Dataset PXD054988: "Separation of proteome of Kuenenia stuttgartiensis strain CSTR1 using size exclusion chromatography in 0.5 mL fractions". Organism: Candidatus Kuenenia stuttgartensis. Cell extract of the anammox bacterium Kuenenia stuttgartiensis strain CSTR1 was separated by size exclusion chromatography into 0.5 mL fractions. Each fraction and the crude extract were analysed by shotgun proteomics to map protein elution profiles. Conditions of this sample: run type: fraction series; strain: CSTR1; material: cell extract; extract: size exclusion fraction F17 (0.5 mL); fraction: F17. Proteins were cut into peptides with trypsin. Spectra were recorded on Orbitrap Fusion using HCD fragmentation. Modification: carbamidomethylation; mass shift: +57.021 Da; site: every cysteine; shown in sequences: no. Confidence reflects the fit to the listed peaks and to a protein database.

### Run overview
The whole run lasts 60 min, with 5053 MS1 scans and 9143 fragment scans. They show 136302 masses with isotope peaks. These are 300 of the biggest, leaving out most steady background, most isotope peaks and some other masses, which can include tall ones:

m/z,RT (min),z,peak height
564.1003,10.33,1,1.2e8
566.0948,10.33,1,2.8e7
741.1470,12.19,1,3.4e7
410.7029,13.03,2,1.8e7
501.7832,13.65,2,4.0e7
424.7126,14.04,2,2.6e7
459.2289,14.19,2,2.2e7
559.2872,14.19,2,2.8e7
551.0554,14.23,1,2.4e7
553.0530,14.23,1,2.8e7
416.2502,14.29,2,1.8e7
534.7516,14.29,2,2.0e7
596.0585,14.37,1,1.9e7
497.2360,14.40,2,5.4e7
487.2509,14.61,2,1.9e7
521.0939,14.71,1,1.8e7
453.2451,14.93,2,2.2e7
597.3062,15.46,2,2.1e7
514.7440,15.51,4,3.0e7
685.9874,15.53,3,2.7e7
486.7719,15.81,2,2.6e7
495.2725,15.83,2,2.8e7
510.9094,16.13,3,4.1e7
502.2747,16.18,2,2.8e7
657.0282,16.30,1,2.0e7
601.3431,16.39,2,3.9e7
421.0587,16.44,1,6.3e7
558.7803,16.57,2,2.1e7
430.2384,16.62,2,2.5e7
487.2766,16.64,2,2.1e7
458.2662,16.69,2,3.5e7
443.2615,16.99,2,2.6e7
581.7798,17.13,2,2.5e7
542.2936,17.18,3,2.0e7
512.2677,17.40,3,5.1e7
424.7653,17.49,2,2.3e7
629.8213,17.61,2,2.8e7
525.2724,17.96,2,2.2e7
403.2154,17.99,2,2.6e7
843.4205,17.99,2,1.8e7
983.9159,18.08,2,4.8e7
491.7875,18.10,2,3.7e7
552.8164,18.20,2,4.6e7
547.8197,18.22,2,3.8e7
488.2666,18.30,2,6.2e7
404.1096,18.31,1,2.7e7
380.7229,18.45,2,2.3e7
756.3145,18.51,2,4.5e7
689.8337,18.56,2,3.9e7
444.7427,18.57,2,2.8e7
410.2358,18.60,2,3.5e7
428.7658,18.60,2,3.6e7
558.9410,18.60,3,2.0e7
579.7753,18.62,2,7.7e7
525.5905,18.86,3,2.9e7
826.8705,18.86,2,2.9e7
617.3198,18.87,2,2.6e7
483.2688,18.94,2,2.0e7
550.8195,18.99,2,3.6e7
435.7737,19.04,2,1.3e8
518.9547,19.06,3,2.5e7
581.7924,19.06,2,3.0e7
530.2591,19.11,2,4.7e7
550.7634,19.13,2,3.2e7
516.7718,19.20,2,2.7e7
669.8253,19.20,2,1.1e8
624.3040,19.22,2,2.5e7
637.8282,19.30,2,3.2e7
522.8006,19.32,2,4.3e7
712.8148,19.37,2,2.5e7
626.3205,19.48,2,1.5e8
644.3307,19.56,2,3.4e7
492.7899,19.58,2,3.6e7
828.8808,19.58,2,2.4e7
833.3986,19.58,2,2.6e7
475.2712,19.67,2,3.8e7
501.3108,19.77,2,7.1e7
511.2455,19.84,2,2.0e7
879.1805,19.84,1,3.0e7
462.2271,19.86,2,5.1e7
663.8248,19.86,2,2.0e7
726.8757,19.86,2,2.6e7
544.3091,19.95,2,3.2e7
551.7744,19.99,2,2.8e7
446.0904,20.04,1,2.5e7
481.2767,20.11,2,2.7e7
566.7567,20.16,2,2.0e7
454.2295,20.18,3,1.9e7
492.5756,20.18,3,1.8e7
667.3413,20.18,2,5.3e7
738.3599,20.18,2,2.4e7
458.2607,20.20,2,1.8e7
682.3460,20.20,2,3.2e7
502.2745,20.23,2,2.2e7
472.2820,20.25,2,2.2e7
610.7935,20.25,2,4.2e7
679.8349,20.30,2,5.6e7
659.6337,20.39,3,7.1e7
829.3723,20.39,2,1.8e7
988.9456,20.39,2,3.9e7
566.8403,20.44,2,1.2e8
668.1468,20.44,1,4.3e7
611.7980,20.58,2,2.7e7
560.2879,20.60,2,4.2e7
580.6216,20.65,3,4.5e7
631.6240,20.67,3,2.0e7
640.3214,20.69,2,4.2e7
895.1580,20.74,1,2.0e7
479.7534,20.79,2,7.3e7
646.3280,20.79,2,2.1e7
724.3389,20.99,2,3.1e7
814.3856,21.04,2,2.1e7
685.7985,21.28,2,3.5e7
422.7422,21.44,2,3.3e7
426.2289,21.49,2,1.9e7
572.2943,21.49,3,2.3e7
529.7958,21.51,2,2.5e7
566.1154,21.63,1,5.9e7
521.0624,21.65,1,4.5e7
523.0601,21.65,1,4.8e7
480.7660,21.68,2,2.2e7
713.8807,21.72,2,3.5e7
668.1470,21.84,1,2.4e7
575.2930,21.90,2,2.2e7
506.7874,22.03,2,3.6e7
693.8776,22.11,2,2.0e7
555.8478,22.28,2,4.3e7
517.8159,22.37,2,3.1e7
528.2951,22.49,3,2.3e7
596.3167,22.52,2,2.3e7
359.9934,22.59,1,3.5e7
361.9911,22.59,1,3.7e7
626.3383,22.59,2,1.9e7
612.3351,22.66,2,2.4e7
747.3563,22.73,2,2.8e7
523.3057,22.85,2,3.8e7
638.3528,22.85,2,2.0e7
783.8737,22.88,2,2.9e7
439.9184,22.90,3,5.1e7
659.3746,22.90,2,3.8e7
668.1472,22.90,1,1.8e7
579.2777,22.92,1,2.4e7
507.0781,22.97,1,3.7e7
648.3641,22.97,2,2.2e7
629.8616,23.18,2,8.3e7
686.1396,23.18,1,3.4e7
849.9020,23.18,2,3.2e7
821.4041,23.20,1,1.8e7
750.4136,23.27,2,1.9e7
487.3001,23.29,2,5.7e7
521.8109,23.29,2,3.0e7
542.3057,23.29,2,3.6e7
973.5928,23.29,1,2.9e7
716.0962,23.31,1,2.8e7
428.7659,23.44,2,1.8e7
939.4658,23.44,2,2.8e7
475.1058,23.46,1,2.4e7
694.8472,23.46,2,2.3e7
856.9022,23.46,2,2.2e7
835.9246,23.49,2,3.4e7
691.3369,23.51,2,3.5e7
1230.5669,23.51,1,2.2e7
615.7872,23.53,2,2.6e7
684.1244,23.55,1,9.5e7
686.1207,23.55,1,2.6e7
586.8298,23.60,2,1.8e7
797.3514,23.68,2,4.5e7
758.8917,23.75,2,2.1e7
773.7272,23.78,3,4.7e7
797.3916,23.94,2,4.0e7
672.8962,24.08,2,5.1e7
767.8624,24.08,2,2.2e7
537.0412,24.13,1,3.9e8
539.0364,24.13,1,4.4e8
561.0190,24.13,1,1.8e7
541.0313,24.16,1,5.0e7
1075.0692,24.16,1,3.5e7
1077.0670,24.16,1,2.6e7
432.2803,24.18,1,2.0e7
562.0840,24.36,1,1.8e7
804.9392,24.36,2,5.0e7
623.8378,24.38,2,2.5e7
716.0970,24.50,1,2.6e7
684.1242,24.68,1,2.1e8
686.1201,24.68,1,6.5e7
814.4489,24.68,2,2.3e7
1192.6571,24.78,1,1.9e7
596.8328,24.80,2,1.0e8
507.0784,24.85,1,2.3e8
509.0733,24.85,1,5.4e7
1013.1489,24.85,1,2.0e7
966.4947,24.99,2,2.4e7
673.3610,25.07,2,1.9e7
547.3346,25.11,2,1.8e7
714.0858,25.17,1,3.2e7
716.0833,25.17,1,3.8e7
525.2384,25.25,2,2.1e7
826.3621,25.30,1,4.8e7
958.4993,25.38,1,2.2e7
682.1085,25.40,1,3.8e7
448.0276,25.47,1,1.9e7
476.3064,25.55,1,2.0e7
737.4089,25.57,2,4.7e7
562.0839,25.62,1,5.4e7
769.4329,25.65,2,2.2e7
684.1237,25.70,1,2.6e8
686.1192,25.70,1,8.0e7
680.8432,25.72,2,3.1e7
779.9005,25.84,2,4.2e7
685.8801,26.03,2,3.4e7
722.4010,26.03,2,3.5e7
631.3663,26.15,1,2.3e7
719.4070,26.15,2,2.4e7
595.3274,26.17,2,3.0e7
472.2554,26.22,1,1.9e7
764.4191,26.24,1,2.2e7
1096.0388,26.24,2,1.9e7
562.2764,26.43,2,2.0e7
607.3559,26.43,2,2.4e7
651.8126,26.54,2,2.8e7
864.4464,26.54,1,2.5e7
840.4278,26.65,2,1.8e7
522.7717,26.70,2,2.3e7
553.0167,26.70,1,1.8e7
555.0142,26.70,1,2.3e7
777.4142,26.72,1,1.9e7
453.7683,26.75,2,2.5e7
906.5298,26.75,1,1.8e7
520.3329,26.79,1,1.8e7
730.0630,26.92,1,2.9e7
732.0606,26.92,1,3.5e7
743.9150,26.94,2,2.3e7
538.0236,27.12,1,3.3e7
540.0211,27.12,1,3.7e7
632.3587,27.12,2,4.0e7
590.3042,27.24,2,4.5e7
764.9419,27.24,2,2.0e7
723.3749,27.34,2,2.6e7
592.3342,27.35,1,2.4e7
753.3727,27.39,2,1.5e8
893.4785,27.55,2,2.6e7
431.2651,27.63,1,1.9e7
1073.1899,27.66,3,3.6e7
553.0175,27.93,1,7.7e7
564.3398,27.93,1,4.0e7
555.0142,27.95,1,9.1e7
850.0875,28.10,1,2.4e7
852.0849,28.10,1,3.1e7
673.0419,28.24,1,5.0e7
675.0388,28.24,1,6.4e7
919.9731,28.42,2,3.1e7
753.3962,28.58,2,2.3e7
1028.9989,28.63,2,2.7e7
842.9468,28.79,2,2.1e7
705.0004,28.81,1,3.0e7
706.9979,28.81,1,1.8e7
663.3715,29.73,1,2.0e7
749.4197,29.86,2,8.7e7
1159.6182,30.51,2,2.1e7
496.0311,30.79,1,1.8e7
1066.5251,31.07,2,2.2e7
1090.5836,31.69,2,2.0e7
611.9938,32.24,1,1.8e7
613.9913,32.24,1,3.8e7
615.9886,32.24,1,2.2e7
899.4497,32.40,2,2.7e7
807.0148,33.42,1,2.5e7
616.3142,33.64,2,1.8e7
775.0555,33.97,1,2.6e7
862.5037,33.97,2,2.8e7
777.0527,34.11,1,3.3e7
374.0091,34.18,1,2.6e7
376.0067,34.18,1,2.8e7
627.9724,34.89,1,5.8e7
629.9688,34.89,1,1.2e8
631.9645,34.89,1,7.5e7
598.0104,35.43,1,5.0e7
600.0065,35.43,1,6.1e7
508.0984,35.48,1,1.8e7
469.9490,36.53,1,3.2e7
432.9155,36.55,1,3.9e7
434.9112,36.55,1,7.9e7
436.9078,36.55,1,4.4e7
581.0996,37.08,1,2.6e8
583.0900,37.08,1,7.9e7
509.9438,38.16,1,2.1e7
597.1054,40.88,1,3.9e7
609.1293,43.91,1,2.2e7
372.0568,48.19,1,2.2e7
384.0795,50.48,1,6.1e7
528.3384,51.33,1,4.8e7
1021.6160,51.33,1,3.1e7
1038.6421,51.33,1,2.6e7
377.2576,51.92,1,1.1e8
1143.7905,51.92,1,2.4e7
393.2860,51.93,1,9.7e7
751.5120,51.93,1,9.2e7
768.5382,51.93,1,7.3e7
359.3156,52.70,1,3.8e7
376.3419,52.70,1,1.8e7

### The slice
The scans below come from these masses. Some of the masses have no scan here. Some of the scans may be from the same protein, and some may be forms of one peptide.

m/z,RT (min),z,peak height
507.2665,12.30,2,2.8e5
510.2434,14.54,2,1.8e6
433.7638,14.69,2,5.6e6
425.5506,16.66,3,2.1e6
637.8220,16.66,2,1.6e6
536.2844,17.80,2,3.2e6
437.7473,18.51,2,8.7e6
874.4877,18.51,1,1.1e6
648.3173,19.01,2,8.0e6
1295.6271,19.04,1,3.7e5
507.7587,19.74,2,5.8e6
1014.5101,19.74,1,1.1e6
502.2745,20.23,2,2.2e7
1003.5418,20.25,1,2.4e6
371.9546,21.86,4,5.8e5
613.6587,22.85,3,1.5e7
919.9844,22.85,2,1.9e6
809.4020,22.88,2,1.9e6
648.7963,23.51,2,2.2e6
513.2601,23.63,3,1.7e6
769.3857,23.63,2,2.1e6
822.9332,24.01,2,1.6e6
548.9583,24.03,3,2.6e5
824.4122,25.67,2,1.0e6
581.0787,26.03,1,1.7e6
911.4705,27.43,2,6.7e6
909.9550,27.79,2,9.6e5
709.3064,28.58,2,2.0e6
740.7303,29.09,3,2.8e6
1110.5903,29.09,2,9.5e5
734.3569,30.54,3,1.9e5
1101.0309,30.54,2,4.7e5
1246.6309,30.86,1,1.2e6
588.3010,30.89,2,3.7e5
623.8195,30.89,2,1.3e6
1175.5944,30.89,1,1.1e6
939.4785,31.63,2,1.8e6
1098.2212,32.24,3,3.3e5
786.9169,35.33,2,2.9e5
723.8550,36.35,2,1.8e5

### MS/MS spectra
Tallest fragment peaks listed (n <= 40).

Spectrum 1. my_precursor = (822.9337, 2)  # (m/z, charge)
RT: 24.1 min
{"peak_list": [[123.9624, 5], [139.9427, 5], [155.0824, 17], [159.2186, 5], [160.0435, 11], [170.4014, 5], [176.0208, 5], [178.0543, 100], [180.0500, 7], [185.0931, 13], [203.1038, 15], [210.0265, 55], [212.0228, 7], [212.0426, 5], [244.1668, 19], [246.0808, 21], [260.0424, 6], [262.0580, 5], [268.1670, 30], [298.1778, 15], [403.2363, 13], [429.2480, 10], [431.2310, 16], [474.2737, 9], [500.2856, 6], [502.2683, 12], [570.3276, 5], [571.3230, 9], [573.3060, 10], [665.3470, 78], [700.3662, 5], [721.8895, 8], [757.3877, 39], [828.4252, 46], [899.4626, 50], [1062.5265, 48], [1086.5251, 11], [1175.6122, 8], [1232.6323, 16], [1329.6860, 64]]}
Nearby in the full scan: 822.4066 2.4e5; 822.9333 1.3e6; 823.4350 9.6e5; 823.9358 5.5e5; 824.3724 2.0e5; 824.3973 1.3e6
Putative peptide: TTIPGLYAAGEAAGGAPK
Certainty: near certain, 99%
Interpreted peaks: 155.0824 [int. PG] | 185.0931 [b2-H2O] | 203.1038 [b2] | 244.1668 [y2] | 268.1670 [int. IPG] | 298.1778 [b3-H2O] | 429.2480 [y5] | 431.2310 [int. PGLY] | 500.2856 [y6] | 502.2683 [int. PGLYA] | 571.3230 [y7] | 573.3060 [int. PGLYAA] | 665.3470 [y15++] | 700.3662 [y8] | 721.8895 [y16++] | 757.3877 [y9] | 828.4252 [y10] | 899.4626 [y11] | 1062.5265 [y12] | 1175.6122 [y13] | 1232.6323 [y14] | 1329.6860 [y15]

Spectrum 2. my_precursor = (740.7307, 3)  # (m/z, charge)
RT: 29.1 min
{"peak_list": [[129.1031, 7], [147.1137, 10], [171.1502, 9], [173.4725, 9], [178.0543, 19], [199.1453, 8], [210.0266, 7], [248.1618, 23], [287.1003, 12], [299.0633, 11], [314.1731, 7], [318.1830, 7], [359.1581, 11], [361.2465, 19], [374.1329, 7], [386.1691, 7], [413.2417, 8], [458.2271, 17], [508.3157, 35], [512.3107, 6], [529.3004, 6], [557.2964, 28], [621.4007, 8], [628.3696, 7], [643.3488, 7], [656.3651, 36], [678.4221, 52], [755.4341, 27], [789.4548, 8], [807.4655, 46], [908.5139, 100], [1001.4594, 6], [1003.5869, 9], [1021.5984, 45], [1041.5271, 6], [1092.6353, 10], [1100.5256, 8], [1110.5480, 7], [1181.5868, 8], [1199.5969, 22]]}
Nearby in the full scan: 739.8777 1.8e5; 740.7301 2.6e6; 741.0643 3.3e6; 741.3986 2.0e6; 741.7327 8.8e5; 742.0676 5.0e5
Putative peptide: DKDVVVVGGGDSALTEGIFLTK
Certainty: near certain, 99%
Interpreted peaks: 129.1031 [y1-H2O] | 147.1137 [y1] | 171.1502 [int. VV-CO] | 199.1453 [int. VV] | 248.1618 [y2] | 287.1003 [int. GGGD] | 314.1731 [int. DVV] | 318.1830 [int. GIF] | 359.1581 [b3] | 361.2465 [y3] | 413.2417 [int. DVVV] | 458.2271 [b4] | 508.3157 [y4] | 529.3004 [a5] | 557.2964 [b5] | 621.4007 [y5] | 628.3696 [a6] | 656.3651 [b6] | 678.4221 [y6] | 755.4341 [b7] | 789.4548 [y7-H2O] | 807.4655 [y7] | 908.5139 [y8] | 1003.5869 [y9-H2O] | 1021.5984 [y9] | 1041.5271 [b11] | 1092.6353 [y10] | 1110.5480 [b12-H2O] | 1181.5868 [b13-H2O] | 1199.5969 [b13]

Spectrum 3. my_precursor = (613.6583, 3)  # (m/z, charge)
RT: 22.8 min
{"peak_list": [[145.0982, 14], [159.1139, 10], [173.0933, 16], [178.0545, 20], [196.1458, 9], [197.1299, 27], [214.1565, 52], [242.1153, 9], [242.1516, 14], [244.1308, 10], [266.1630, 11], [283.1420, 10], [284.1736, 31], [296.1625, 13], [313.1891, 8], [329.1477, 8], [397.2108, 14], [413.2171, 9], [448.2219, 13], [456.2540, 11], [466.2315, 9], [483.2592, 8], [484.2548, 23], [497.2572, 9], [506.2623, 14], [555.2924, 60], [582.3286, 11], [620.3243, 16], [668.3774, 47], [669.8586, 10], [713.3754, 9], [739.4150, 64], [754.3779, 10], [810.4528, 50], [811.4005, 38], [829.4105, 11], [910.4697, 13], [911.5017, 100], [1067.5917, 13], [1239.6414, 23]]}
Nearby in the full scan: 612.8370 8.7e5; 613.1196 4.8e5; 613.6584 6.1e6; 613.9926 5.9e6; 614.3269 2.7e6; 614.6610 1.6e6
Putative peptide: QIATSVGDGVTAAIAAEHK
Certainty: near certain, 99%
Interpreted peaks: 145.0982 [int. AT-CO] | 173.0933 [int. AT] | 214.1565 [a2] | 242.1516 [b2] | 244.1308 [int. SVG] | 266.1630 [y2-H2O] | 284.1736 [y2] | 296.1625 [b3-NH3] | 313.1891 [b3] | 329.1477 [int. VGDG] | 397.2108 [b4-NH3] | 413.2171 [y3] | 456.2540 [y9++] | 483.2592 [b5-H2O] | 484.2548 [y4] | 555.2924 [y5] | 582.3286 [b6-H2O] | 620.3243 [y13++] | 668.3774 [y6] | 669.8586 [y14++] | 713.3754 [y15++] | 739.4150 [y7] | 754.3779 [b8-H2O] | 810.4528 [y8] | 811.4005 [b9-H2O] | 829.4105 [b9] | 910.4697 [b10-H2O] | 911.5017 [y9] | 1067.5917 [y11] | 1239.6414 [y13]

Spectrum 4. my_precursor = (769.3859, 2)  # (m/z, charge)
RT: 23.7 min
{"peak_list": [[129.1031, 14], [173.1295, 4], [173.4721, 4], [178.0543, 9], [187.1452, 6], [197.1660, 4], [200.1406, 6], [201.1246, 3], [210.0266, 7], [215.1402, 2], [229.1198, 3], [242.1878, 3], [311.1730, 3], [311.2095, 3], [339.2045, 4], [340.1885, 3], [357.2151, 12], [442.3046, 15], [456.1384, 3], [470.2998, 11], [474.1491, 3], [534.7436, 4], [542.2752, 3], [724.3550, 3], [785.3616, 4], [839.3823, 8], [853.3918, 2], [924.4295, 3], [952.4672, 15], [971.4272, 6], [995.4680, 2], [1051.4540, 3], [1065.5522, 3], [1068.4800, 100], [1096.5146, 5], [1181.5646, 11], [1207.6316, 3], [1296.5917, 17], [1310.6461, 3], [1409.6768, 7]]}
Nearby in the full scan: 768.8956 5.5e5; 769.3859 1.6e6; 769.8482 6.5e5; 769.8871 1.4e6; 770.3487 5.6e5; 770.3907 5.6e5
Putative peptide: KLDIPGENEFYGR
Certainty: near certain, 99%
Interpreted peaks: 201.1246 [int. LD-CO] | 229.1198 [int. LD] | 242.1878 [b2] | 339.2045 [b3-H2O] | 340.1885 [b3-NH3] | 357.2151 [b3] | 442.3046 [a4] | 470.2998 [b4] | 534.7436 [y9++] | 542.2752 [y4] | 785.3616 [y6] | 971.4272 [y8] | 1051.4540 [y9-NH3] | 1068.4800 [y9] | 1181.5646 [y10] | 1296.5917 [y11] | 1409.6768 [y12]

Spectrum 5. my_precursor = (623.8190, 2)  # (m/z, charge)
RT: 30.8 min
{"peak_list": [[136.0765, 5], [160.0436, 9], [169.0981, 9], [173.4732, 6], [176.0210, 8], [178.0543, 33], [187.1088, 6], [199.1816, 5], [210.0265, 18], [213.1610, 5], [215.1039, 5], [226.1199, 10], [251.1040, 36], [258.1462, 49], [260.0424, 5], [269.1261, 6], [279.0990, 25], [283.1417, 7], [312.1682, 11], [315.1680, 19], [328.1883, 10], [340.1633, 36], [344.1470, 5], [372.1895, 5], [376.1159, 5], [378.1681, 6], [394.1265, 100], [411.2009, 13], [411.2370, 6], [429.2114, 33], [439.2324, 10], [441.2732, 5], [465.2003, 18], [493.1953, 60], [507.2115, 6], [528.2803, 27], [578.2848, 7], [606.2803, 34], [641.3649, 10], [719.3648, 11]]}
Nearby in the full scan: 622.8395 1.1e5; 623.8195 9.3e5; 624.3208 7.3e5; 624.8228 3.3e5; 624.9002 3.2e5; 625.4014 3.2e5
Putative peptide: DYDVIIVGGGPAA
Certainty: near certain, 99%
Interpreted peaks: 136.0765 [imm. Y] | 169.0981 [int. PA] | 187.1088 [int. DV-CO] | 213.1610 [int. VI] | 215.1039 [int. DV] | 226.1199 [int. GPA] | 251.1040 [a2] | 258.1462 [y3] | 269.1261 [int. GGGP] | 279.0990 [b2] | 283.1417 [int. GGPA] | 315.1680 [y4] | 328.1883 [int. DVI] | 372.1895 [y5] | 376.1159 [b3-H2O] | 378.1681 [int. YDV] | 394.1265 [b3] | 429.2114 [y6] | 441.2732 [int. DVII] | 465.2003 [a4] | 493.1953 [b4] | 528.2803 [y7] | 578.2848 [a5] | 606.2803 [b5] | 641.3649 [y8] | 719.3648 [b6]

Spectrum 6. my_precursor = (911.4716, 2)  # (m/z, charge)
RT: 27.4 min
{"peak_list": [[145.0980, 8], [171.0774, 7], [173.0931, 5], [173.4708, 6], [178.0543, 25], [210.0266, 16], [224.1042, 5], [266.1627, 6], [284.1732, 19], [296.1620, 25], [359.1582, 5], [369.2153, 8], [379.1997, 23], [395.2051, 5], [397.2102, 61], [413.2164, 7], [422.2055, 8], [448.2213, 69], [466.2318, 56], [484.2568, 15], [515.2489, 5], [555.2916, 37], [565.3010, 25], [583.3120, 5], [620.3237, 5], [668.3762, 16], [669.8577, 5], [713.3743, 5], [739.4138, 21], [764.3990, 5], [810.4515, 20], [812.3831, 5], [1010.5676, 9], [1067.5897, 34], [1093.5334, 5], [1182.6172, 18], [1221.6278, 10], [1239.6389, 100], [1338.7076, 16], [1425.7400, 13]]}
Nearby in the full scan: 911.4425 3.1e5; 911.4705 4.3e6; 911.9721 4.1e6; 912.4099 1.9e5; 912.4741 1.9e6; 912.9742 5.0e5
Compared with scan 3, the neutral mass is about 17.02 Da lighter. Shared peaks include scan 3's y6, y7, y8, y11, y13, y13++, y14++ and y15++. Shifted by that mass: that scan's b3 to 296.1620, b9 to 812.3831.
Putative peptide: (-17.03)-QIATSVGDGVTAAIAAEHK
Certainty: near certain, 99%
Interpreted peaks: 145.0980 [int. AT-CO] | 173.0931 [int. AT] | 266.1627 [y2-H2O] | 284.1732 [y2] | 296.1620 [b3] | 359.1582 [int. SVGD] | 369.2153 [a4] | 379.1997 [b4-H2O] | 395.2051 [y3-H2O] | 397.2102 [b4] | 413.2164 [y3] | 466.2318 [b5-H2O] | 484.2568 [y4] | 555.2916 [y5] | 565.3010 [b6-H2O] | 583.3120 [b6] | 620.3237 [y13++] | 668.3762 [y6] | 669.8577 [y14++] | 713.3743 [y15++] | 739.4138 [y7] | 810.4515 [y8] | 812.3831 [b9] | 1010.5676 [y10] | 1067.5897 [y11] | 1182.6172 [y12] | 1221.6278 [y13-H2O] | 1239.6389 [y13] | 1338.7076 [b15] | 1425.7400 [y15]

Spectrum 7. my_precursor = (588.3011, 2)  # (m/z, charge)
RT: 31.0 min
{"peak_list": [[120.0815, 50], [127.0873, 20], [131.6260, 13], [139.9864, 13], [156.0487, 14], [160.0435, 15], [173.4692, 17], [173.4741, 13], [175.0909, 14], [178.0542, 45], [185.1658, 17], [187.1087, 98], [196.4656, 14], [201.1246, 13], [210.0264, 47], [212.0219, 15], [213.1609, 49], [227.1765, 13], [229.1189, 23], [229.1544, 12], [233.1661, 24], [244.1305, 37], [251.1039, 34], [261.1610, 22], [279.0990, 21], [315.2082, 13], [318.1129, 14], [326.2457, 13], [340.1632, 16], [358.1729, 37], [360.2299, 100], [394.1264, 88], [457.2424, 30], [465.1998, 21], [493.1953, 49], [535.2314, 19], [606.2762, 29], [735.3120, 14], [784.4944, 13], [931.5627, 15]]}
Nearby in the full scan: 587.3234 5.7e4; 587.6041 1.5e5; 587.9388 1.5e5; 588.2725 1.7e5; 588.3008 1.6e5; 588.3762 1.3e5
Against scan 5, this peptide measures about 71.04 Da lighter. The two peak together, so the shorter may have broken off the longer in the ion source. Recurring here: scan 5's b2, b3, b4 and b5. Shifted by that mass: that scan's y3 to 187.1087 (y2 here), y4 to 244.1305 (y3 here), y6 to 358.1729 (y5 here), y7 to 457.2424 (y6 here).
Putative peptide: DYDVIIVGGGPA
Certainty: near certain, 99%
Interpreted peaks: 187.1087 [y2] | 244.1305 [y3] | 251.1039 [a2] | 279.0990 [b2] | 326.2457 [int. VII] | 358.1729 [y5] | 394.1264 [b3] | 457.2424 [y6] | 465.1998 [a4] | 493.1953 [b4] | 606.2762 [b5]

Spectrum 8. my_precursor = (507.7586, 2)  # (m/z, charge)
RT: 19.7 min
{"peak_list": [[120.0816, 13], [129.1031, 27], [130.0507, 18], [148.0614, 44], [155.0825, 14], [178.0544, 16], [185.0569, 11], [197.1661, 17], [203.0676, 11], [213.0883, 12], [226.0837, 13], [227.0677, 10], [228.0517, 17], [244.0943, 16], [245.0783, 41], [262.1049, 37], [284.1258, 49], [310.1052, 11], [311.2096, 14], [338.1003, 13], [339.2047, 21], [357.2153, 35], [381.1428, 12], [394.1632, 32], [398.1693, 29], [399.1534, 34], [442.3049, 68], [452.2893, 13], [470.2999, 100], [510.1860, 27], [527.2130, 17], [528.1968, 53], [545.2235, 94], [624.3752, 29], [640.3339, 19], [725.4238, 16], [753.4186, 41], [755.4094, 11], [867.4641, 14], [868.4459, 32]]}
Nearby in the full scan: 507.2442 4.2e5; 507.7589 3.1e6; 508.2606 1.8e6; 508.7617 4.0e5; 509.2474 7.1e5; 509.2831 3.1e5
Relative to scan 4, the neutral mass is about 523.25 Da lighter. Recurring here: that scan's b3 and b4. Shifted by that mass: scan 4's y6 to 262.1049 (y2 here), y9 to 545.2235 (y5 here).
Putative peptide: KLDIPGENE
Certainty: near certain, 99%
Interpreted peaks: 130.0507 [y1-H2O] | 148.0614 [y1] | 155.0825 [int. PG] | 244.0943 [y2-H2O] | 245.0783 [y2-NH3] | 262.1049 [y2] | 284.1258 [int. PGE] | 339.2047 [b3-H2O] | 357.2153 [b3] | 398.1693 [int. PGEN] | 442.3049 [a4] | 452.2893 [b4-H2O] | 470.2999 [b4] | 527.2130 [y5-H2O] | 528.1968 [y5-NH3] | 545.2235 [y5] | 624.3752 [b6] | 725.4238 [a7] | 753.4186 [b7] | 867.4641 [b8]

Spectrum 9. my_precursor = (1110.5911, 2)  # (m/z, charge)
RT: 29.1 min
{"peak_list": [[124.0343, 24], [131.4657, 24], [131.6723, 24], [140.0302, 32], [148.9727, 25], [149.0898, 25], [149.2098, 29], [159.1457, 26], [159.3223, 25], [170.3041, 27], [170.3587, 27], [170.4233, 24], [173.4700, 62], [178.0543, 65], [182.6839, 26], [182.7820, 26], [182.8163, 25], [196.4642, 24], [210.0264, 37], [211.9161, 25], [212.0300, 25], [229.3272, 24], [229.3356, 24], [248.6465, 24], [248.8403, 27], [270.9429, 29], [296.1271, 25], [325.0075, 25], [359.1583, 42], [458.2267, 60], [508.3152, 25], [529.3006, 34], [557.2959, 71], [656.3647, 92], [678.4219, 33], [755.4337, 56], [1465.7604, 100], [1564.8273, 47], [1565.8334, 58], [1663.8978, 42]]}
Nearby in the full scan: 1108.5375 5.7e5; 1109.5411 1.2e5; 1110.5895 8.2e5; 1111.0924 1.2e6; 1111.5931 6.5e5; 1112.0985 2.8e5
The same neutral mass as scan 2, at another charge and at about the same time. Recurring here: scan 2's b3, b4, b5, b6, b7, y4 and y6.
Putative peptide: DKDVVVVGGGDSALTEGIFLTK
Certainty: very likely, 90%
Interpreted peaks: 359.1583 [b3] | 458.2267 [b4] | 508.3152 [y4] | 529.3006 [a5] | 557.2959 [b5] | 656.3647 [b6] | 678.4219 [y6] | 755.4337 [b7] | 1465.7604 [y15] | 1564.8273 [y16] | 1565.8334 [y16 13C] | 1663.8978 [y17]

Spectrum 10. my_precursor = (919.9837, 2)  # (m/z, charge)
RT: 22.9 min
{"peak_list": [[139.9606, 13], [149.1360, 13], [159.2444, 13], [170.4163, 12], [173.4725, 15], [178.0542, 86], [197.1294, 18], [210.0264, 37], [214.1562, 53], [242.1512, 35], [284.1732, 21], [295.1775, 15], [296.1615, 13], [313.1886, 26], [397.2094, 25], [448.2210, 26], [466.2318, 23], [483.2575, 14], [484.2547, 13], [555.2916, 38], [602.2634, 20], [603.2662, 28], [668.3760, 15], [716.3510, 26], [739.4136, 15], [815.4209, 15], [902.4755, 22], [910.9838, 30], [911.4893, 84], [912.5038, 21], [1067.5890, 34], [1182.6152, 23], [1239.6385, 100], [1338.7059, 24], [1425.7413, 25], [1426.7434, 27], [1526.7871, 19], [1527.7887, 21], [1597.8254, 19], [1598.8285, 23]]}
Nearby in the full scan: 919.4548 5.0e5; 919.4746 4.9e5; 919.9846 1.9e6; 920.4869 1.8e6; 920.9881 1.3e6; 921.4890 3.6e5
The same neutral mass as scan 3, in a different charge state and at about the same time. Shared peaks include scan 3's b3, y2, y4, y5, y6, y7, y11 and y13.
Putative peptide: QIATSVGDGVTAAIAAEHK
Certainty: near certain, 99%
Interpreted peaks: 214.1562 [a2] | 242.1512 [b2] | 284.1732 [y2] | 295.1775 [b3-H2O] | 296.1615 [b3-NH3] | 313.1886 [b3] | 397.2094 [b4-NH3] | 483.2575 [b5-H2O] | 484.2547 [y4] | 555.2916 [y5] | 668.3760 [y6] | 739.4136 [y7] | 910.9838 [parent-H2O++] | 1067.5890 [y11] | 1182.6152 [y12] | 1239.6385 [y13] | 1338.7059 [y14] | 1425.7413 [y15] | 1426.7434 [y15 13C] | 1526.7871 [y16] | 1527.7887 [y16 13C] | 1597.8254 [y17] | 1598.8285 [y17 13C]

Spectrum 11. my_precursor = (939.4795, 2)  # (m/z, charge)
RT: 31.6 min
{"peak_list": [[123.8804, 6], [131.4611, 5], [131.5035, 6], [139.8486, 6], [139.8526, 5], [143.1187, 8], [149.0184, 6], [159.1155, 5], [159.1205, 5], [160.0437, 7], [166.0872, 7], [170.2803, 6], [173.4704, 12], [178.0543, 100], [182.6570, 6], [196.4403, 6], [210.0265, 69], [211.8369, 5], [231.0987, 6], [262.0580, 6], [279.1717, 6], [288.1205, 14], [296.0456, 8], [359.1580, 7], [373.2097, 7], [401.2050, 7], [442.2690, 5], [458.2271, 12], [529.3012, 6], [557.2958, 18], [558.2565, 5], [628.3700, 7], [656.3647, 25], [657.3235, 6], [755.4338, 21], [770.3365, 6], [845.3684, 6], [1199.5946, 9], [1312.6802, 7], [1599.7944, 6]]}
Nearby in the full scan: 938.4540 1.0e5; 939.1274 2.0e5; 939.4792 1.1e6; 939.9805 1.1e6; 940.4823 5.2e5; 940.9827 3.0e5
Against scan 9, this peptide measures about 342.22 Da lighter. Recurring here: scan 9's b3, b4, b5, b6 and b7. Moved by the same mass: scan 9's y4 to 166.0872 (y1 here).
Putative peptide: DKDVVVVGGGDSALTEGIF
Certainty: near certain, 99%
Interpreted peaks: 166.0872 [y1] | 279.1717 [y2] | 288.1205 [int. TEG] | 359.1580 [b3] | 373.2097 [int. SALT] | 401.2050 [int. LTEG] | 442.2690 [int. KDVV] | 458.2271 [b4] | 529.3012 [a5] | 557.2958 [b5] | 628.3700 [a6] | 656.3647 [b6] | 755.4338 [b7] | 1199.5946 [b13] | 1312.6802 [b14] | 1599.7944 [b17]

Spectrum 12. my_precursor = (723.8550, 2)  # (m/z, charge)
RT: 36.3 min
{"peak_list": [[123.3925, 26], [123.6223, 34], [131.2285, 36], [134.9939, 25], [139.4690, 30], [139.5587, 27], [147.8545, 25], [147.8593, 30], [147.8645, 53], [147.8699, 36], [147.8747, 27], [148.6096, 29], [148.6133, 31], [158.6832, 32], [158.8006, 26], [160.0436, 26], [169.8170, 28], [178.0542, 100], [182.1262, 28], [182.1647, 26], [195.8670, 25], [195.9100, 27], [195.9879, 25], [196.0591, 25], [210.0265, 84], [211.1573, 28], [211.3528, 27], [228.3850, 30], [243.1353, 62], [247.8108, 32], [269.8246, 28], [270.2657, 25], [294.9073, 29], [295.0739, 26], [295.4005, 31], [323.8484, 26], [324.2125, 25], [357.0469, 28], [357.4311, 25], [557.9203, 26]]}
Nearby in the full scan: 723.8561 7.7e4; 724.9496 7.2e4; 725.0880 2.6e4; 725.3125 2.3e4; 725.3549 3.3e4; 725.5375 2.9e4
Putative peptide: unknown

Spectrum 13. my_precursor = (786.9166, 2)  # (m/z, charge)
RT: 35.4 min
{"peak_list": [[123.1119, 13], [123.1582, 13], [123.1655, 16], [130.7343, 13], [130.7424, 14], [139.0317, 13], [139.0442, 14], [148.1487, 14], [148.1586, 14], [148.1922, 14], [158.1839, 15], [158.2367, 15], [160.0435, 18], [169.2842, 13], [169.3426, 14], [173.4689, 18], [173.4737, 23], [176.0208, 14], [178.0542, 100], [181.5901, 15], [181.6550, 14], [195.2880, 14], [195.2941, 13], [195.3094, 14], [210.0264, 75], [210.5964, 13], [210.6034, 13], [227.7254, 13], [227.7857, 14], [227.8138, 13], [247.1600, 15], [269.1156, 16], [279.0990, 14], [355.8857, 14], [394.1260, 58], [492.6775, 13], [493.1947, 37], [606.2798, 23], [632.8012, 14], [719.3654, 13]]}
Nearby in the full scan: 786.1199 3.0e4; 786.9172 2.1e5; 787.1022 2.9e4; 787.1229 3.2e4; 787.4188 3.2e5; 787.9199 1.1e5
Relative to scan 5, this peptide measures about 326.20 Da heavier. Shared peaks include scan 5's b2, b3, b4, b5 and b6.
Putative peptide: DYDVIIVGGGPAALAAA
Certainty: likely, 65%
Alternative assignments: something else (long shot, 35%)
Interpreted peaks: 279.0990 [b2] | 394.1260 [b3] | 493.1947 [b4] | 606.2798 [b5] | 719.3654 [b6]

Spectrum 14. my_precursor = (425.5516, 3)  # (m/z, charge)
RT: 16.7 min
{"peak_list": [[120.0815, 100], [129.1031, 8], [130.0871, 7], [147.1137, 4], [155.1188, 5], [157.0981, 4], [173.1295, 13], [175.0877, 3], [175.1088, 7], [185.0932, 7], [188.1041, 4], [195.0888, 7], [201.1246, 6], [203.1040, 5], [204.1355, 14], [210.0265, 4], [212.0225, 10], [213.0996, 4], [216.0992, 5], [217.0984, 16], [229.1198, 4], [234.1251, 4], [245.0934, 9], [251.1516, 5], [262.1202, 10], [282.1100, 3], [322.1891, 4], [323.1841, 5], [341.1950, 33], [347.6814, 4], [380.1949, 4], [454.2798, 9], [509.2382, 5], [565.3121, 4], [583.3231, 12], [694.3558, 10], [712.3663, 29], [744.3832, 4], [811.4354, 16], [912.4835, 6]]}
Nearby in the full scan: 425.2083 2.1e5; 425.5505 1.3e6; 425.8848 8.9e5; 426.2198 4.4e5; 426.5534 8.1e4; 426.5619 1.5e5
Putative peptide: FNTTVEEIHGK
Certainty: near certain, 99%
Interpreted peaks: 120.0815 [imm. F] | 129.1031 [y1-H2O] | 130.0871 [y1-NH3] | 147.1137 [y1] | 173.1295 [int. TV-CO] | 175.1088 [int. TT-CO] | 185.0932 [int. TT-H2O] | 188.1041 [int. NT-CO] | 195.0888 [int. HG] | 201.1246 [int. TV] | 203.1040 [int. TT] | 204.1355 [y2] | 216.0992 [int. NT] | 229.1198 [int. VE] | 234.1251 [a2] | 245.0934 [b2-NH3] | 251.1516 [int. IH] | 262.1202 [b2] | 323.1841 [y3-H2O] | 341.1950 [y3] | 347.6814 [y6-H2O++] | 380.1949 [int. EIH] | 454.2798 [y4] | 509.2382 [int. EEIH] | 565.3121 [y5-H2O] | 583.3231 [y5] | 694.3558 [y6-H2O] | 712.3663 [y6] | 811.4354 [y7] | 912.4835 [y8]

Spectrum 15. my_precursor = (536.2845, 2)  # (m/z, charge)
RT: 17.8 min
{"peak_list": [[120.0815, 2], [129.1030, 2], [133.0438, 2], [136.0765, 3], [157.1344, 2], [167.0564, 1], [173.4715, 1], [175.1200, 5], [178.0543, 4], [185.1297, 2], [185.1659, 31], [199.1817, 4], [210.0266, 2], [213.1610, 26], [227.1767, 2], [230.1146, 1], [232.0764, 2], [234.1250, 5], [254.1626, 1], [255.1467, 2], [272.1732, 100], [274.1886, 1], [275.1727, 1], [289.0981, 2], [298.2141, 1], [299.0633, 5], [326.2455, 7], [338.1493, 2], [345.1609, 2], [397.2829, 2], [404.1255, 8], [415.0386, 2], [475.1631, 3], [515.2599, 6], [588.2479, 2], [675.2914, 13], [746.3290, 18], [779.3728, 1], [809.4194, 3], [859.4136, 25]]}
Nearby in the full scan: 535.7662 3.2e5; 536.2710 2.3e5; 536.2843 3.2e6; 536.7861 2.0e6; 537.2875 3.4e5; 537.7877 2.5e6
Putative peptide: VILACGADPR
Certainty: near certain, 99%
Interpreted peaks: 133.0438 [imm. C(cam)] | 157.1344 [int. LA-CO] | 175.1200 [y1] | 185.1297 [int. LA] | 185.1659 [a2] | 199.1817 [int. IL-CO] | 213.1610 [b2] | 227.1767 [int. IL] | 232.0764 [int. AC] | 254.1626 [y2-H2O] | 255.1467 [y2-NH3] | 272.1732 [y2] | 289.0981 [int. ACG] | 298.2141 [int. ILA] | 326.2455 [b3] | 338.1493 [y6++] | 345.1609 [int. LAC] | 397.2829 [b4] | 404.1255 [int. CGAD] | 515.2599 [y5] | 675.2914 [y6] | 746.3290 [y7] | 859.4136 [y8]

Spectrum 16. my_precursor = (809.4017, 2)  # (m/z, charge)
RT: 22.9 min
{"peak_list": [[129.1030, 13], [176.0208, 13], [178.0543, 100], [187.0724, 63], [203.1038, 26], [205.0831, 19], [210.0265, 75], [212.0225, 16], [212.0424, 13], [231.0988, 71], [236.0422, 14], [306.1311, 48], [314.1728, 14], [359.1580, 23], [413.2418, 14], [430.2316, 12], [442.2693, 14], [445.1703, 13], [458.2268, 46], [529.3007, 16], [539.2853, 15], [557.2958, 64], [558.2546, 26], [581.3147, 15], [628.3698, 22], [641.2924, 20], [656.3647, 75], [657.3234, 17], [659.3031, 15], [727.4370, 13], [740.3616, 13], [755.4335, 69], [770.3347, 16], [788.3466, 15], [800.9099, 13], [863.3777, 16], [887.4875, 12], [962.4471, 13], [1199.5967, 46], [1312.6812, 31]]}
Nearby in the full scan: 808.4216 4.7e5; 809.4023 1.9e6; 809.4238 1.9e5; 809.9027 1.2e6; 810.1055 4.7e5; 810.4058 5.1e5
Relative to scan 11, this peptide measures about 260.16 Da lighter. Recurring here: that scan's b3, b4, b5, b6, b7, b13 and b14.
Putative peptide: DKDVVVVGGGDSALTEG
Certainty: near certain, 99%
Interpreted peaks: 187.0724 [y2-H2O] | 203.1038 [int. TE-CO] | 205.0831 [y2] | 231.0988 [int. TE] | 306.1311 [y3] | 314.1728 [int. DVV] | 359.1580 [b3] | 413.2418 [int. DVVV] | 430.2316 [a4] | 442.2693 [int. KDVV] | 458.2268 [b4] | 529.3007 [a5] | 539.2853 [b5-H2O] | 557.2958 [b5] | 628.3698 [a6] | 656.3647 [b6] | 727.4370 [a7] | 755.4335 [b7] | 788.3466 [y9-H2O] | 863.3777 [y10] | 962.4471 [y11] | 1199.5967 [b13] | 1312.6812 [b14]

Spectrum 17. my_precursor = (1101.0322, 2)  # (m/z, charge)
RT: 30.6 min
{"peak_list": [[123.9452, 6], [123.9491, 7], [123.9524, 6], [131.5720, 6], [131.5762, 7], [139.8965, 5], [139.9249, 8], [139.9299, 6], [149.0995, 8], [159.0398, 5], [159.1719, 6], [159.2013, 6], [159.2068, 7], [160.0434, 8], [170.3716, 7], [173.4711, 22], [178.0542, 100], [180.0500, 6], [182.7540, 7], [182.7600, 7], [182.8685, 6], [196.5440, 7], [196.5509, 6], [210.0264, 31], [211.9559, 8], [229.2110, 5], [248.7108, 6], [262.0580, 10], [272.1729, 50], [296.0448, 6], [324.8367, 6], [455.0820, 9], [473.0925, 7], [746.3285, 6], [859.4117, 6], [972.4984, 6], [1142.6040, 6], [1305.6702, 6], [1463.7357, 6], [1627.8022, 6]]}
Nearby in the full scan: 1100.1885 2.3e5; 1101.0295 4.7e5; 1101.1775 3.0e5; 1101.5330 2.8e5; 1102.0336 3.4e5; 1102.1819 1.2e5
Against scan 15, the neutral mass is about 1129.50 Da heavier. The peaks in common include scan 15's y2, y7 and y8.
Putative peptide: TTDTGVYASYAVILACGADPR
Certainty: very likely, 90%
Interpreted peaks: 272.1729 [y2] | 746.3285 [y7] | 859.4117 [y8] | 972.4984 [y9] | 1142.6040 [y11] | 1305.6702 [y12] | 1463.7357 [y14]

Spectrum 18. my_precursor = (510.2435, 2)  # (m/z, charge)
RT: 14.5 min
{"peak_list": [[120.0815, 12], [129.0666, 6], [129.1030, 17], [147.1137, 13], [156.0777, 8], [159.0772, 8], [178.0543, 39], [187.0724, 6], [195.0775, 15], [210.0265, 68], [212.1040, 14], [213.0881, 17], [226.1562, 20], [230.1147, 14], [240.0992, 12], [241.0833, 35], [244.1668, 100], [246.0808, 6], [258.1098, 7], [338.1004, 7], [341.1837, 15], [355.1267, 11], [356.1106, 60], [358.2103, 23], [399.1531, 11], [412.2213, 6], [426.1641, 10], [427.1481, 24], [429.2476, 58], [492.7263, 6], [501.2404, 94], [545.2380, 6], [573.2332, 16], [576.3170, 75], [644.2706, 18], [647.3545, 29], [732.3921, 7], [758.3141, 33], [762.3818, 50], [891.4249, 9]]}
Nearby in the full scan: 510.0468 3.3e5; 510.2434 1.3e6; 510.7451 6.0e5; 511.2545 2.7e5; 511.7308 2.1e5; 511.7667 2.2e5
Putative peptide: QEDAFANPK
Certainty: near certain, 99%
Interpreted peaks: 120.0815 [imm. F] | 129.1030 [y1-H2O] | 147.1137 [y1] | 159.0772 [int. DA-CO] | 187.0724 [int. DA] | 212.1040 [int. NP] | 226.1562 [y2-H2O] | 230.1147 [a2] | 240.0992 [b2-H2O] | 241.0833 [b2-NH3] | 244.1668 [y2] | 258.1098 [b2] | 341.1837 [y3-NH3] | 355.1267 [b3-H2O] | 356.1106 [b3-NH3] | 358.2103 [y3] | 412.2213 [y4-NH3] | 426.1641 [b4-H2O] | 427.1481 [b4-NH3] | 429.2476 [y4] | 501.2404 [parent-H2O++] | 573.2332 [b5-H2O] | 576.3170 [y5] | 644.2706 [b6-H2O] | 647.3545 [y6] | 758.3141 [b7-H2O] | 762.3818 [y7] | 891.4249 [y8]

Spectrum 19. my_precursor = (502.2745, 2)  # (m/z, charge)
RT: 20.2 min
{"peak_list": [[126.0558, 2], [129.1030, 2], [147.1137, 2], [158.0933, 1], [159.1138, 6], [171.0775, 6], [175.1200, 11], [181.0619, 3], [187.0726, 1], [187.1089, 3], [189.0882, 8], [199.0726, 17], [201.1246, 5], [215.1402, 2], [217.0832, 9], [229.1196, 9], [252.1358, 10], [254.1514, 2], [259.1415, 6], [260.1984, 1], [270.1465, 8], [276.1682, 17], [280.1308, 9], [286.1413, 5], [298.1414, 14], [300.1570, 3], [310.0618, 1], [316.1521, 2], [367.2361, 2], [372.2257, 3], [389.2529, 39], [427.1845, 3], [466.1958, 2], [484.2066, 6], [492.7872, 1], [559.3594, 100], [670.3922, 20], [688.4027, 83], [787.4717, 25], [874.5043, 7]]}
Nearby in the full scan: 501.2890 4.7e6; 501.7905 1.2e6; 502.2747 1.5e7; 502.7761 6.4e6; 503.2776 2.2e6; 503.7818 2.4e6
Putative peptide: ESVEGIITR
Certainty: near certain, 99%
Interpreted peaks: 158.0933 [y1-NH3] | 159.1138 [int. SV-CO] | 175.1200 [y1] | 187.0726 [int. EG] | 187.1089 [int. SV] | 189.0882 [a2] | 199.0726 [b2-H2O] | 201.1246 [int. VE-CO] | 215.1402 [int. IT] | 217.0832 [b2] | 229.1196 [int. VE] | 259.1415 [y2-NH3] | 276.1682 [y2] | 286.1413 [int. VEG] | 298.1414 [b3-H2O] | 300.1570 [int. EGI] | 316.1521 [b3] | 372.2257 [y3-NH3] | 389.2529 [y3] | 427.1845 [b4-H2O] | 484.2066 [b5-H2O] | 559.3594 [y5] | 670.3922 [y6-H2O] | 688.4027 [y6] | 787.4717 [y7] | 874.5043 [y8]

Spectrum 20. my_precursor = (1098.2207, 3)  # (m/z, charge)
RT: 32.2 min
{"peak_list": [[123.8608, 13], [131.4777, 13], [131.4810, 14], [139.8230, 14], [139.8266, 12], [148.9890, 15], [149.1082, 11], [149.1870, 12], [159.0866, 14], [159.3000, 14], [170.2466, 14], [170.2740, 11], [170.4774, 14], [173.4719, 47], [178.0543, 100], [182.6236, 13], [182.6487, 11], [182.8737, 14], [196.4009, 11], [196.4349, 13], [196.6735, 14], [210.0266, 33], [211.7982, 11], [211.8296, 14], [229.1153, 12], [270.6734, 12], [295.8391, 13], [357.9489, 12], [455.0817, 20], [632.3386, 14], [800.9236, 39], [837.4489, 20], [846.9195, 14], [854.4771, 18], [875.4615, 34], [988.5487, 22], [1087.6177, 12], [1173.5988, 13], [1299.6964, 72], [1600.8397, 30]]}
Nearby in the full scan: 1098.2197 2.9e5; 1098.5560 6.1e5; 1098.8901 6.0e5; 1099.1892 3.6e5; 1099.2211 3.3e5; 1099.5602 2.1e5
Putative peptide: KITGGQLAGTDMIENYPGFPDVISGVDLTQR
Certainty: toss-up, 60%
Alternative assignments: something else (toss-up, 40%)
Interpreted peaks: 632.3386 [y5] | 800.9236 [y15++] | 846.9195 [b16++] | 875.4615 [y8] | 988.5487 [y9] | 1087.6177 [y10] | 1173.5988 [b12] | 1299.6964 [y12] | 1600.8397 [y15]

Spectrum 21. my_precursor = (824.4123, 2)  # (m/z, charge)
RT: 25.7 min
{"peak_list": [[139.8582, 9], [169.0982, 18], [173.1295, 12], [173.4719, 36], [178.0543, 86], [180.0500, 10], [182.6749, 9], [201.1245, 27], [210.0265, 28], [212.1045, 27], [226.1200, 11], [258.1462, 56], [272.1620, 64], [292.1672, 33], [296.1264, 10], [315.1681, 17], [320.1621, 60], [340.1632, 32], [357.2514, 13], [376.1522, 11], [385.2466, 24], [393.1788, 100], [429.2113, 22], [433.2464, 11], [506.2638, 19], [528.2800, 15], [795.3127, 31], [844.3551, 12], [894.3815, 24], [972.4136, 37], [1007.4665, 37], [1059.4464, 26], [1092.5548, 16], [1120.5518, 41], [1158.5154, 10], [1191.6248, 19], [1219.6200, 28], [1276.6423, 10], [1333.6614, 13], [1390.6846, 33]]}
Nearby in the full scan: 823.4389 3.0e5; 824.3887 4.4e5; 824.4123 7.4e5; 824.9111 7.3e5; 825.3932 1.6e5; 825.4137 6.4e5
Compared with scan 5, the neutral mass is about 401.19 Da heavier. The peaks in common include scan 5's y3, y4, y6 and y7. Moved by the same mass: scan 5's b3 to 795.3127 (b6 here), b4 to 894.3815 (b7 here), b5 to 1007.4665 (b8 here), b6 to 1120.5518 (b9 here).
Putative peptide: MNRDYDVIIVGGGPAA
Certainty: near certain, 99%
Interpreted peaks: 212.1045 [int. GGP] | 226.1200 [int. GPA] | 258.1462 [y3] | 315.1681 [y4] | 429.2113 [y6] | 528.2800 [y7] | 795.3127 [b6] | 894.3815 [b7] | 1007.4665 [b8] | 1092.5548 [a9] | 1120.5518 [b9] | 1191.6248 [a10] | 1219.6200 [b10] | 1276.6423 [b11] | 1333.6614 [b12] | 1390.6846 [b13]

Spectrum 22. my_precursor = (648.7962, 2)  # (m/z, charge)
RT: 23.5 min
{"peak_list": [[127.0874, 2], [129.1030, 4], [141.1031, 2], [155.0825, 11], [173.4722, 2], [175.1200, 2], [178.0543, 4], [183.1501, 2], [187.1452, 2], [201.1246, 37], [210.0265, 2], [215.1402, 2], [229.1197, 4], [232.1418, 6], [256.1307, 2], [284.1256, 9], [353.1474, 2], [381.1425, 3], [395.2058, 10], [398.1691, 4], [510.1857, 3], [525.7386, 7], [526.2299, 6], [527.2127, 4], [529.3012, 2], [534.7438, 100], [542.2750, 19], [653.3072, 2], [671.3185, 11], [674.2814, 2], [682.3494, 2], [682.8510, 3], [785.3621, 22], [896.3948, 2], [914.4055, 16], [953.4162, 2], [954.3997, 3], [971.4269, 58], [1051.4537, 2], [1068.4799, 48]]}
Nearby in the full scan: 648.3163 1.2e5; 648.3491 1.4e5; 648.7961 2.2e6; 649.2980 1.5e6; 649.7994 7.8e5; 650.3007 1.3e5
Compared with scan 4, the neutral mass is about 241.18 Da lighter. Shared peaks include scan 4's y4, y6, y8, y9 and y9++. Moved by the same mass: scan 4's b4 to 229.1197 (b2 here).
Putative peptide: DIPGENEFYGR
Certainty: near certain, 99%
Interpreted peaks: 127.0874 [int. PG-CO] | 155.0825 [int. PG] | 175.1200 [y1] | 201.1246 [a2] | 229.1197 [b2] | 232.1418 [y2] | 284.1256 [int. PGE] | 395.2058 [y3] | 398.1691 [int. PGEN] | 525.7386 [y9-H2O++] | 526.2299 [y9-NH3++] | 527.2127 [int. PGENE] | 534.7438 [y9++] | 542.2750 [y4] | 653.3072 [y5-H2O] | 671.3185 [y5] | 674.2814 [int. PGENEF] | 785.3621 [y6] | 896.3948 [y7-H2O] | 914.4055 [y7] | 953.4162 [y8-H2O] | 954.3997 [y8-NH3] | 971.4269 [y8] | 1051.4537 [y9-NH3] | 1068.4799 [y9]

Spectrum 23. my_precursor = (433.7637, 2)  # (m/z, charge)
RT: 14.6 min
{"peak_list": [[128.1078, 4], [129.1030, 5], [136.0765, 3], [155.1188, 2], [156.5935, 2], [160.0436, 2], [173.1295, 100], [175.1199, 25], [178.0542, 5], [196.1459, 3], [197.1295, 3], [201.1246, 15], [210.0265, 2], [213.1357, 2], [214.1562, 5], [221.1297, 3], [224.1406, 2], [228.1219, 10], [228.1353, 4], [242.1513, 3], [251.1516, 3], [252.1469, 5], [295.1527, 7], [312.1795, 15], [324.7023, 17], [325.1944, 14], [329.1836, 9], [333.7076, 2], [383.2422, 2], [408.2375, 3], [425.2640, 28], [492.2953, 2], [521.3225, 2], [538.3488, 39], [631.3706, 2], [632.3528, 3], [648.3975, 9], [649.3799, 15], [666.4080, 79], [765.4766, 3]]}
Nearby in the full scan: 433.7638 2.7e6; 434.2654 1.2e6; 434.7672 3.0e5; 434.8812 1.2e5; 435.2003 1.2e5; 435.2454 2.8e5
Putative peptide: TVQIIHR
Certainty: near certain, 99%
Interpreted peaks: 173.1295 [a2] | 175.1199 [y1] | 201.1246 [b2] | 214.1562 [int. QI-CO] | 228.1353 [int. VQ] | 242.1513 [int. QI] | 251.1516 [int. IH] | 295.1527 [y2-NH3] | 312.1795 [y2] | 325.1944 [y5-NH3++] | 329.1836 [b3] | 333.7076 [y5++] | 383.2422 [y6++] | 408.2375 [y3-NH3] | 425.2640 [y3] | 492.2953 [int. QIIH] | 521.3225 [y4-NH3] | 538.3488 [y4] | 649.3799 [y5-NH3] | 666.4080 [y5] | 765.4766 [y6]

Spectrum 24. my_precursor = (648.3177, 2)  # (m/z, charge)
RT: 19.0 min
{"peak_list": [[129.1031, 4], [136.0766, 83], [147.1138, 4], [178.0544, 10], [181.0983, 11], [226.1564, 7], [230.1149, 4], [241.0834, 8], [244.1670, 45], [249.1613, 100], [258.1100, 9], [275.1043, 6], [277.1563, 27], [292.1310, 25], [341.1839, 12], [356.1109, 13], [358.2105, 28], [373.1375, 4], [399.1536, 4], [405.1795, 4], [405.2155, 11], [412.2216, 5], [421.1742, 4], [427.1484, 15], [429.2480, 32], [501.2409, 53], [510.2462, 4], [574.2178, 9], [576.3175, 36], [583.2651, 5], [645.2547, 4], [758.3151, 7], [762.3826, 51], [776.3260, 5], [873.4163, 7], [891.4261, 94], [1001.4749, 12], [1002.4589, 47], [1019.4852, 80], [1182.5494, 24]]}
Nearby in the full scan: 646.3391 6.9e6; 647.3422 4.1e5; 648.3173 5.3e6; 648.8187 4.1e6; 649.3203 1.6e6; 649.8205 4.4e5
Compared with scan 18, the neutral mass is about 276.15 Da heavier. Shared peaks include scan 18's y1, y2, y3, y4, y5, y7 and y8.
Putative peptide: IYQEDAFANPK
Certainty: near certain, 99%
Interpreted peaks: 129.1031 [y1-H2O] | 136.0766 [imm. Y] | 147.1138 [y1] | 226.1564 [y2-H2O] | 230.1149 [int. QE-CO] | 244.1670 [y2] | 249.1613 [a2] | 258.1100 [int. QE] | 277.1563 [b2] | 292.1310 [int. YQ] | 341.1839 [y3-NH3] | 358.2105 [y3] | 373.1375 [int. QED] | 405.1795 [int. DAFA] | 405.2155 [b3] | 412.2216 [y4-NH3] | 421.1742 [int. YQE] | 429.2480 [y4] | 501.2409 [y9-H2O++] | 510.2462 [y9++] | 576.3175 [y5] | 583.2651 [y10-NH3++] | 762.3826 [y7] | 873.4163 [y8-H2O] | 891.4261 [y8] | 1001.4749 [y9-H2O] | 1002.4589 [y9-NH3] | 1019.4852 [y9] | 1182.5494 [y10]

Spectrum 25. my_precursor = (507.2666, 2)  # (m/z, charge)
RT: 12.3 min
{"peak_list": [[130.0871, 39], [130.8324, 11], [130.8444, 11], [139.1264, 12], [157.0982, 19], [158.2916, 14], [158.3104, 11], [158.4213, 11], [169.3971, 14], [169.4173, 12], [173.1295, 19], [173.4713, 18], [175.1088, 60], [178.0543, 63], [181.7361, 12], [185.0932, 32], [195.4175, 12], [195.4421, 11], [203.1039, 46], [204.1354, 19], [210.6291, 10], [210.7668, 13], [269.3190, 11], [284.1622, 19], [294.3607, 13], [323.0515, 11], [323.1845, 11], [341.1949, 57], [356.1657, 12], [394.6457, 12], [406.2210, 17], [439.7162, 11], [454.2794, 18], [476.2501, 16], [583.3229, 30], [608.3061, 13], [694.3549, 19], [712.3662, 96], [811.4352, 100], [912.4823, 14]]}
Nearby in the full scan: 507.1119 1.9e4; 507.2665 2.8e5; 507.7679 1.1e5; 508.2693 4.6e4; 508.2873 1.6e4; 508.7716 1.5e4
Compared with scan 14, the neutral mass is about 261.11 Da lighter. Shared peaks include that scan's y2, y3, y4, y5, y6, y7 and y8.
Putative peptide: TTVEEIHGK
Certainty: near certain, 99%
Interpreted peaks: 130.0871 [y1-NH3] | 175.1088 [a2] | 185.0932 [b2-H2O] | 203.1039 [b2] | 204.1354 [y2] | 284.1622 [b3-H2O] | 323.1845 [y3-H2O] | 341.1949 [y3] | 406.2210 [y7++] | 454.2794 [y4] | 583.3229 [y5] | 694.3549 [y6-H2O] | 712.3662 [y6] | 811.4352 [y7] | 912.4823 [y8]

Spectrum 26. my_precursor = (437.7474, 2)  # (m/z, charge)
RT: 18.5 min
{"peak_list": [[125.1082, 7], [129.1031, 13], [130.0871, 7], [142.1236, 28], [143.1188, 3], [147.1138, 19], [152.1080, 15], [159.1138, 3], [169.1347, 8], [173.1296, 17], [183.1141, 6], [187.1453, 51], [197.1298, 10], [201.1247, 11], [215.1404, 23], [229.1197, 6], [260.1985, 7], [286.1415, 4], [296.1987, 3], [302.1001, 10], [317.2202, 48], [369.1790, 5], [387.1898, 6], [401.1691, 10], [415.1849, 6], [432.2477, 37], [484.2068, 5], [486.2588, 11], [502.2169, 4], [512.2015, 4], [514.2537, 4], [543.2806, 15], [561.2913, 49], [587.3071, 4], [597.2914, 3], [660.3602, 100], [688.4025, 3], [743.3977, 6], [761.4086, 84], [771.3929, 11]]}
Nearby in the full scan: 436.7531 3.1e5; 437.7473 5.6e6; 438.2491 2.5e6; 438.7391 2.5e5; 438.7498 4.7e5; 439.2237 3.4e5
Putative peptide: LTVEDGLK
Certainty: near certain, 99%
Interpreted peaks: 129.1031 [y1-H2O] | 130.0871 [y1-NH3] | 147.1138 [y1] | 173.1296 [int. TV-CO] | 183.1141 [int. TV-H2O] | 187.1453 [a2] | 197.1298 [b2-H2O] | 201.1247 [int. TV] | 215.1404 [b2] | 229.1197 [int. VE] | 260.1985 [y2] | 286.1415 [int. DGL] | 296.1987 [b3-H2O] | 302.1001 [int. EDG] | 317.2202 [y3] | 401.1691 [int. VEDG] | 415.1849 [int. EDGL] | 432.2477 [y4] | 543.2806 [y5-H2O] | 561.2913 [y5] | 597.2914 [b6-H2O] | 660.3602 [y6] | 743.3977 [y7-H2O] | 761.4086 [y7]

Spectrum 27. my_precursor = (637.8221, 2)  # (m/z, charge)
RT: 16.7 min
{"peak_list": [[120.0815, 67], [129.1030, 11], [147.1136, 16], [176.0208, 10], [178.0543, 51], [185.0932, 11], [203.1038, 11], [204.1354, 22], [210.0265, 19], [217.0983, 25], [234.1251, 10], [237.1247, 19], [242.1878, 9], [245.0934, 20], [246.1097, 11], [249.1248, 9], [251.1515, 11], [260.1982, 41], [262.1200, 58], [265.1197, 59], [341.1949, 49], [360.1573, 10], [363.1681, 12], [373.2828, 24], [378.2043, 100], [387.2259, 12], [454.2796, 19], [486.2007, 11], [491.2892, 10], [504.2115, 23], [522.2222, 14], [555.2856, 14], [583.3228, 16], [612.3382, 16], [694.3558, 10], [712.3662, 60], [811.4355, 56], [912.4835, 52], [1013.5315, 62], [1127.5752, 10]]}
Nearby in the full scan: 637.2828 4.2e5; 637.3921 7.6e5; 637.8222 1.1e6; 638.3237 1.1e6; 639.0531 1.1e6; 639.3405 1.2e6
Same neutral mass as scan 14, at another charge and at about the same time. The peaks in common include that scan's y1, y2, y3, y4, y5, y6, y7 and y8.
Putative peptide: FNTTVEEIHGK
Certainty: near certain, 99%
Interpreted peaks: 120.0815 [imm. F] | 129.1030 [y1-H2O] | 147.1136 [y1] | 185.0932 [int. TT-H2O] | 203.1038 [int. TT] | 204.1354 [y2] | 234.1251 [a2] | 245.0934 [b2-NH3] | 251.1515 [int. IH] | 262.1200 [b2] | 341.1949 [y3] | 363.1681 [b3] | 454.2796 [y4] | 555.2856 [y10-H2O++] | 583.3228 [y5] | 694.3558 [y6-H2O] | 712.3662 [y6] | 811.4355 [y7] | 912.4835 [y8] | 1013.5315 [y9] | 1127.5752 [y10]

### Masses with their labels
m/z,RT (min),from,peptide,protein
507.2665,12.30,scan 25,TTVEEIHGK,trxB
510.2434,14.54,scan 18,QEDAFANPK,trxB
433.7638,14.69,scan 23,TVQIIHR,trxB
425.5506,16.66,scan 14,FNTTVEEIHGK,trxB
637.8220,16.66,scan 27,FNTTVEEIHGK,trxB
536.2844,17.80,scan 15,VILACGADPR,trxB
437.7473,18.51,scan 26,LTVEDGLK,trxB
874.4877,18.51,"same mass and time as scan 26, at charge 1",LTVEDGLK,trxB
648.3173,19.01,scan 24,IYQEDAFANPK,trxB
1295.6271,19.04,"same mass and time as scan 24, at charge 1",IYQEDAFANPK,trxB
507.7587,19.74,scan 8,KLDIPGENE,trxB
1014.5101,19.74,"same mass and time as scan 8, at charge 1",KLDIPGENE,trxB
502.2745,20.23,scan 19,ESVEGIITR,trxB
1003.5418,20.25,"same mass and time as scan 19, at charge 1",ESVEGIITR,trxB
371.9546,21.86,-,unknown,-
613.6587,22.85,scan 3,QIATSVGDGVTAAIAAEHK,trxB
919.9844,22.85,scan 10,QIATSVGDGVTAAIAAEHK,trxB
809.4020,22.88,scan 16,DKDVVVVGGGDSALTEG,trxB
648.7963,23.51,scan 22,DIPGENEFYGR,trxB
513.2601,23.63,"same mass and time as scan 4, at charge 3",KLDIPGENEFYGR,trxB
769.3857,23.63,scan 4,KLDIPGENEFYGR,trxB
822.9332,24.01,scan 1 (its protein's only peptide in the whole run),TTIPGLYAAGEAAGGAPK,apsA (rests on one peptide)
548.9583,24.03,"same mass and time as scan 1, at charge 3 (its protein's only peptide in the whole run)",TTIPGLYAAGEAAGGAPK,apsA (rests on one peptide)
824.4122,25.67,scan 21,MNRDYDVIIVGGGPAA,trxB
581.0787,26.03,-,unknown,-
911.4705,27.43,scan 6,(-17.03)-QIATSVGDGVTAAIAAEHK,trxB
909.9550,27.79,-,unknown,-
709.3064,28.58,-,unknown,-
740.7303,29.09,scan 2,DKDVVVVGGGDSALTEGIFLTK,trxB
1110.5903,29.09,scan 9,DKDVVVVGGGDSALTEGIFLTK,trxB
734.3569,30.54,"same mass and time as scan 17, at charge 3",TTDTGVYASYAVILACGADPR,trxB
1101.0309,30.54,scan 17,TTDTGVYASYAVILACGADPR,trxB
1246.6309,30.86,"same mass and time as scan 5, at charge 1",DYDVIIVGGGPAA,trxB
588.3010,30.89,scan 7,DYDVIIVGGGPA,trxB
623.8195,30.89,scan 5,DYDVIIVGGGPAA,trxB
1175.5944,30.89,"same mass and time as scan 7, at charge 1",DYDVIIVGGGPA,trxB
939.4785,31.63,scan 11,DKDVVVVGGGDSALTEGIF,trxB
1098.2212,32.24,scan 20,KITGGQLAGTDMIENYPGFPDVISGVDLTQR (uncertain),"trxB, if the peptide is right"
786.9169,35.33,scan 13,DYDVIIVGGGPAALAAA (uncertain),"trxB, if the peptide is right"
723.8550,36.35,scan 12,unknown,-

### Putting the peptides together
- Scans 2, 3, 4, 5, 6, 7, 8, 9, 10, 11, 14, 15, 16, 17, 18, 19, 21, 22, 23, 24, 25, 26 and 27: 19 peptides of Thioredoxin reductase (trxB, Q1PXG5, Kuenenia stuttgartiensis). These scans cover residues 1-16, 86-93, 96-129, 144-165, 169-175, 184-194, 199-218 and 284-302 of its 314 residues. Scans 13 and 20 may belong here too.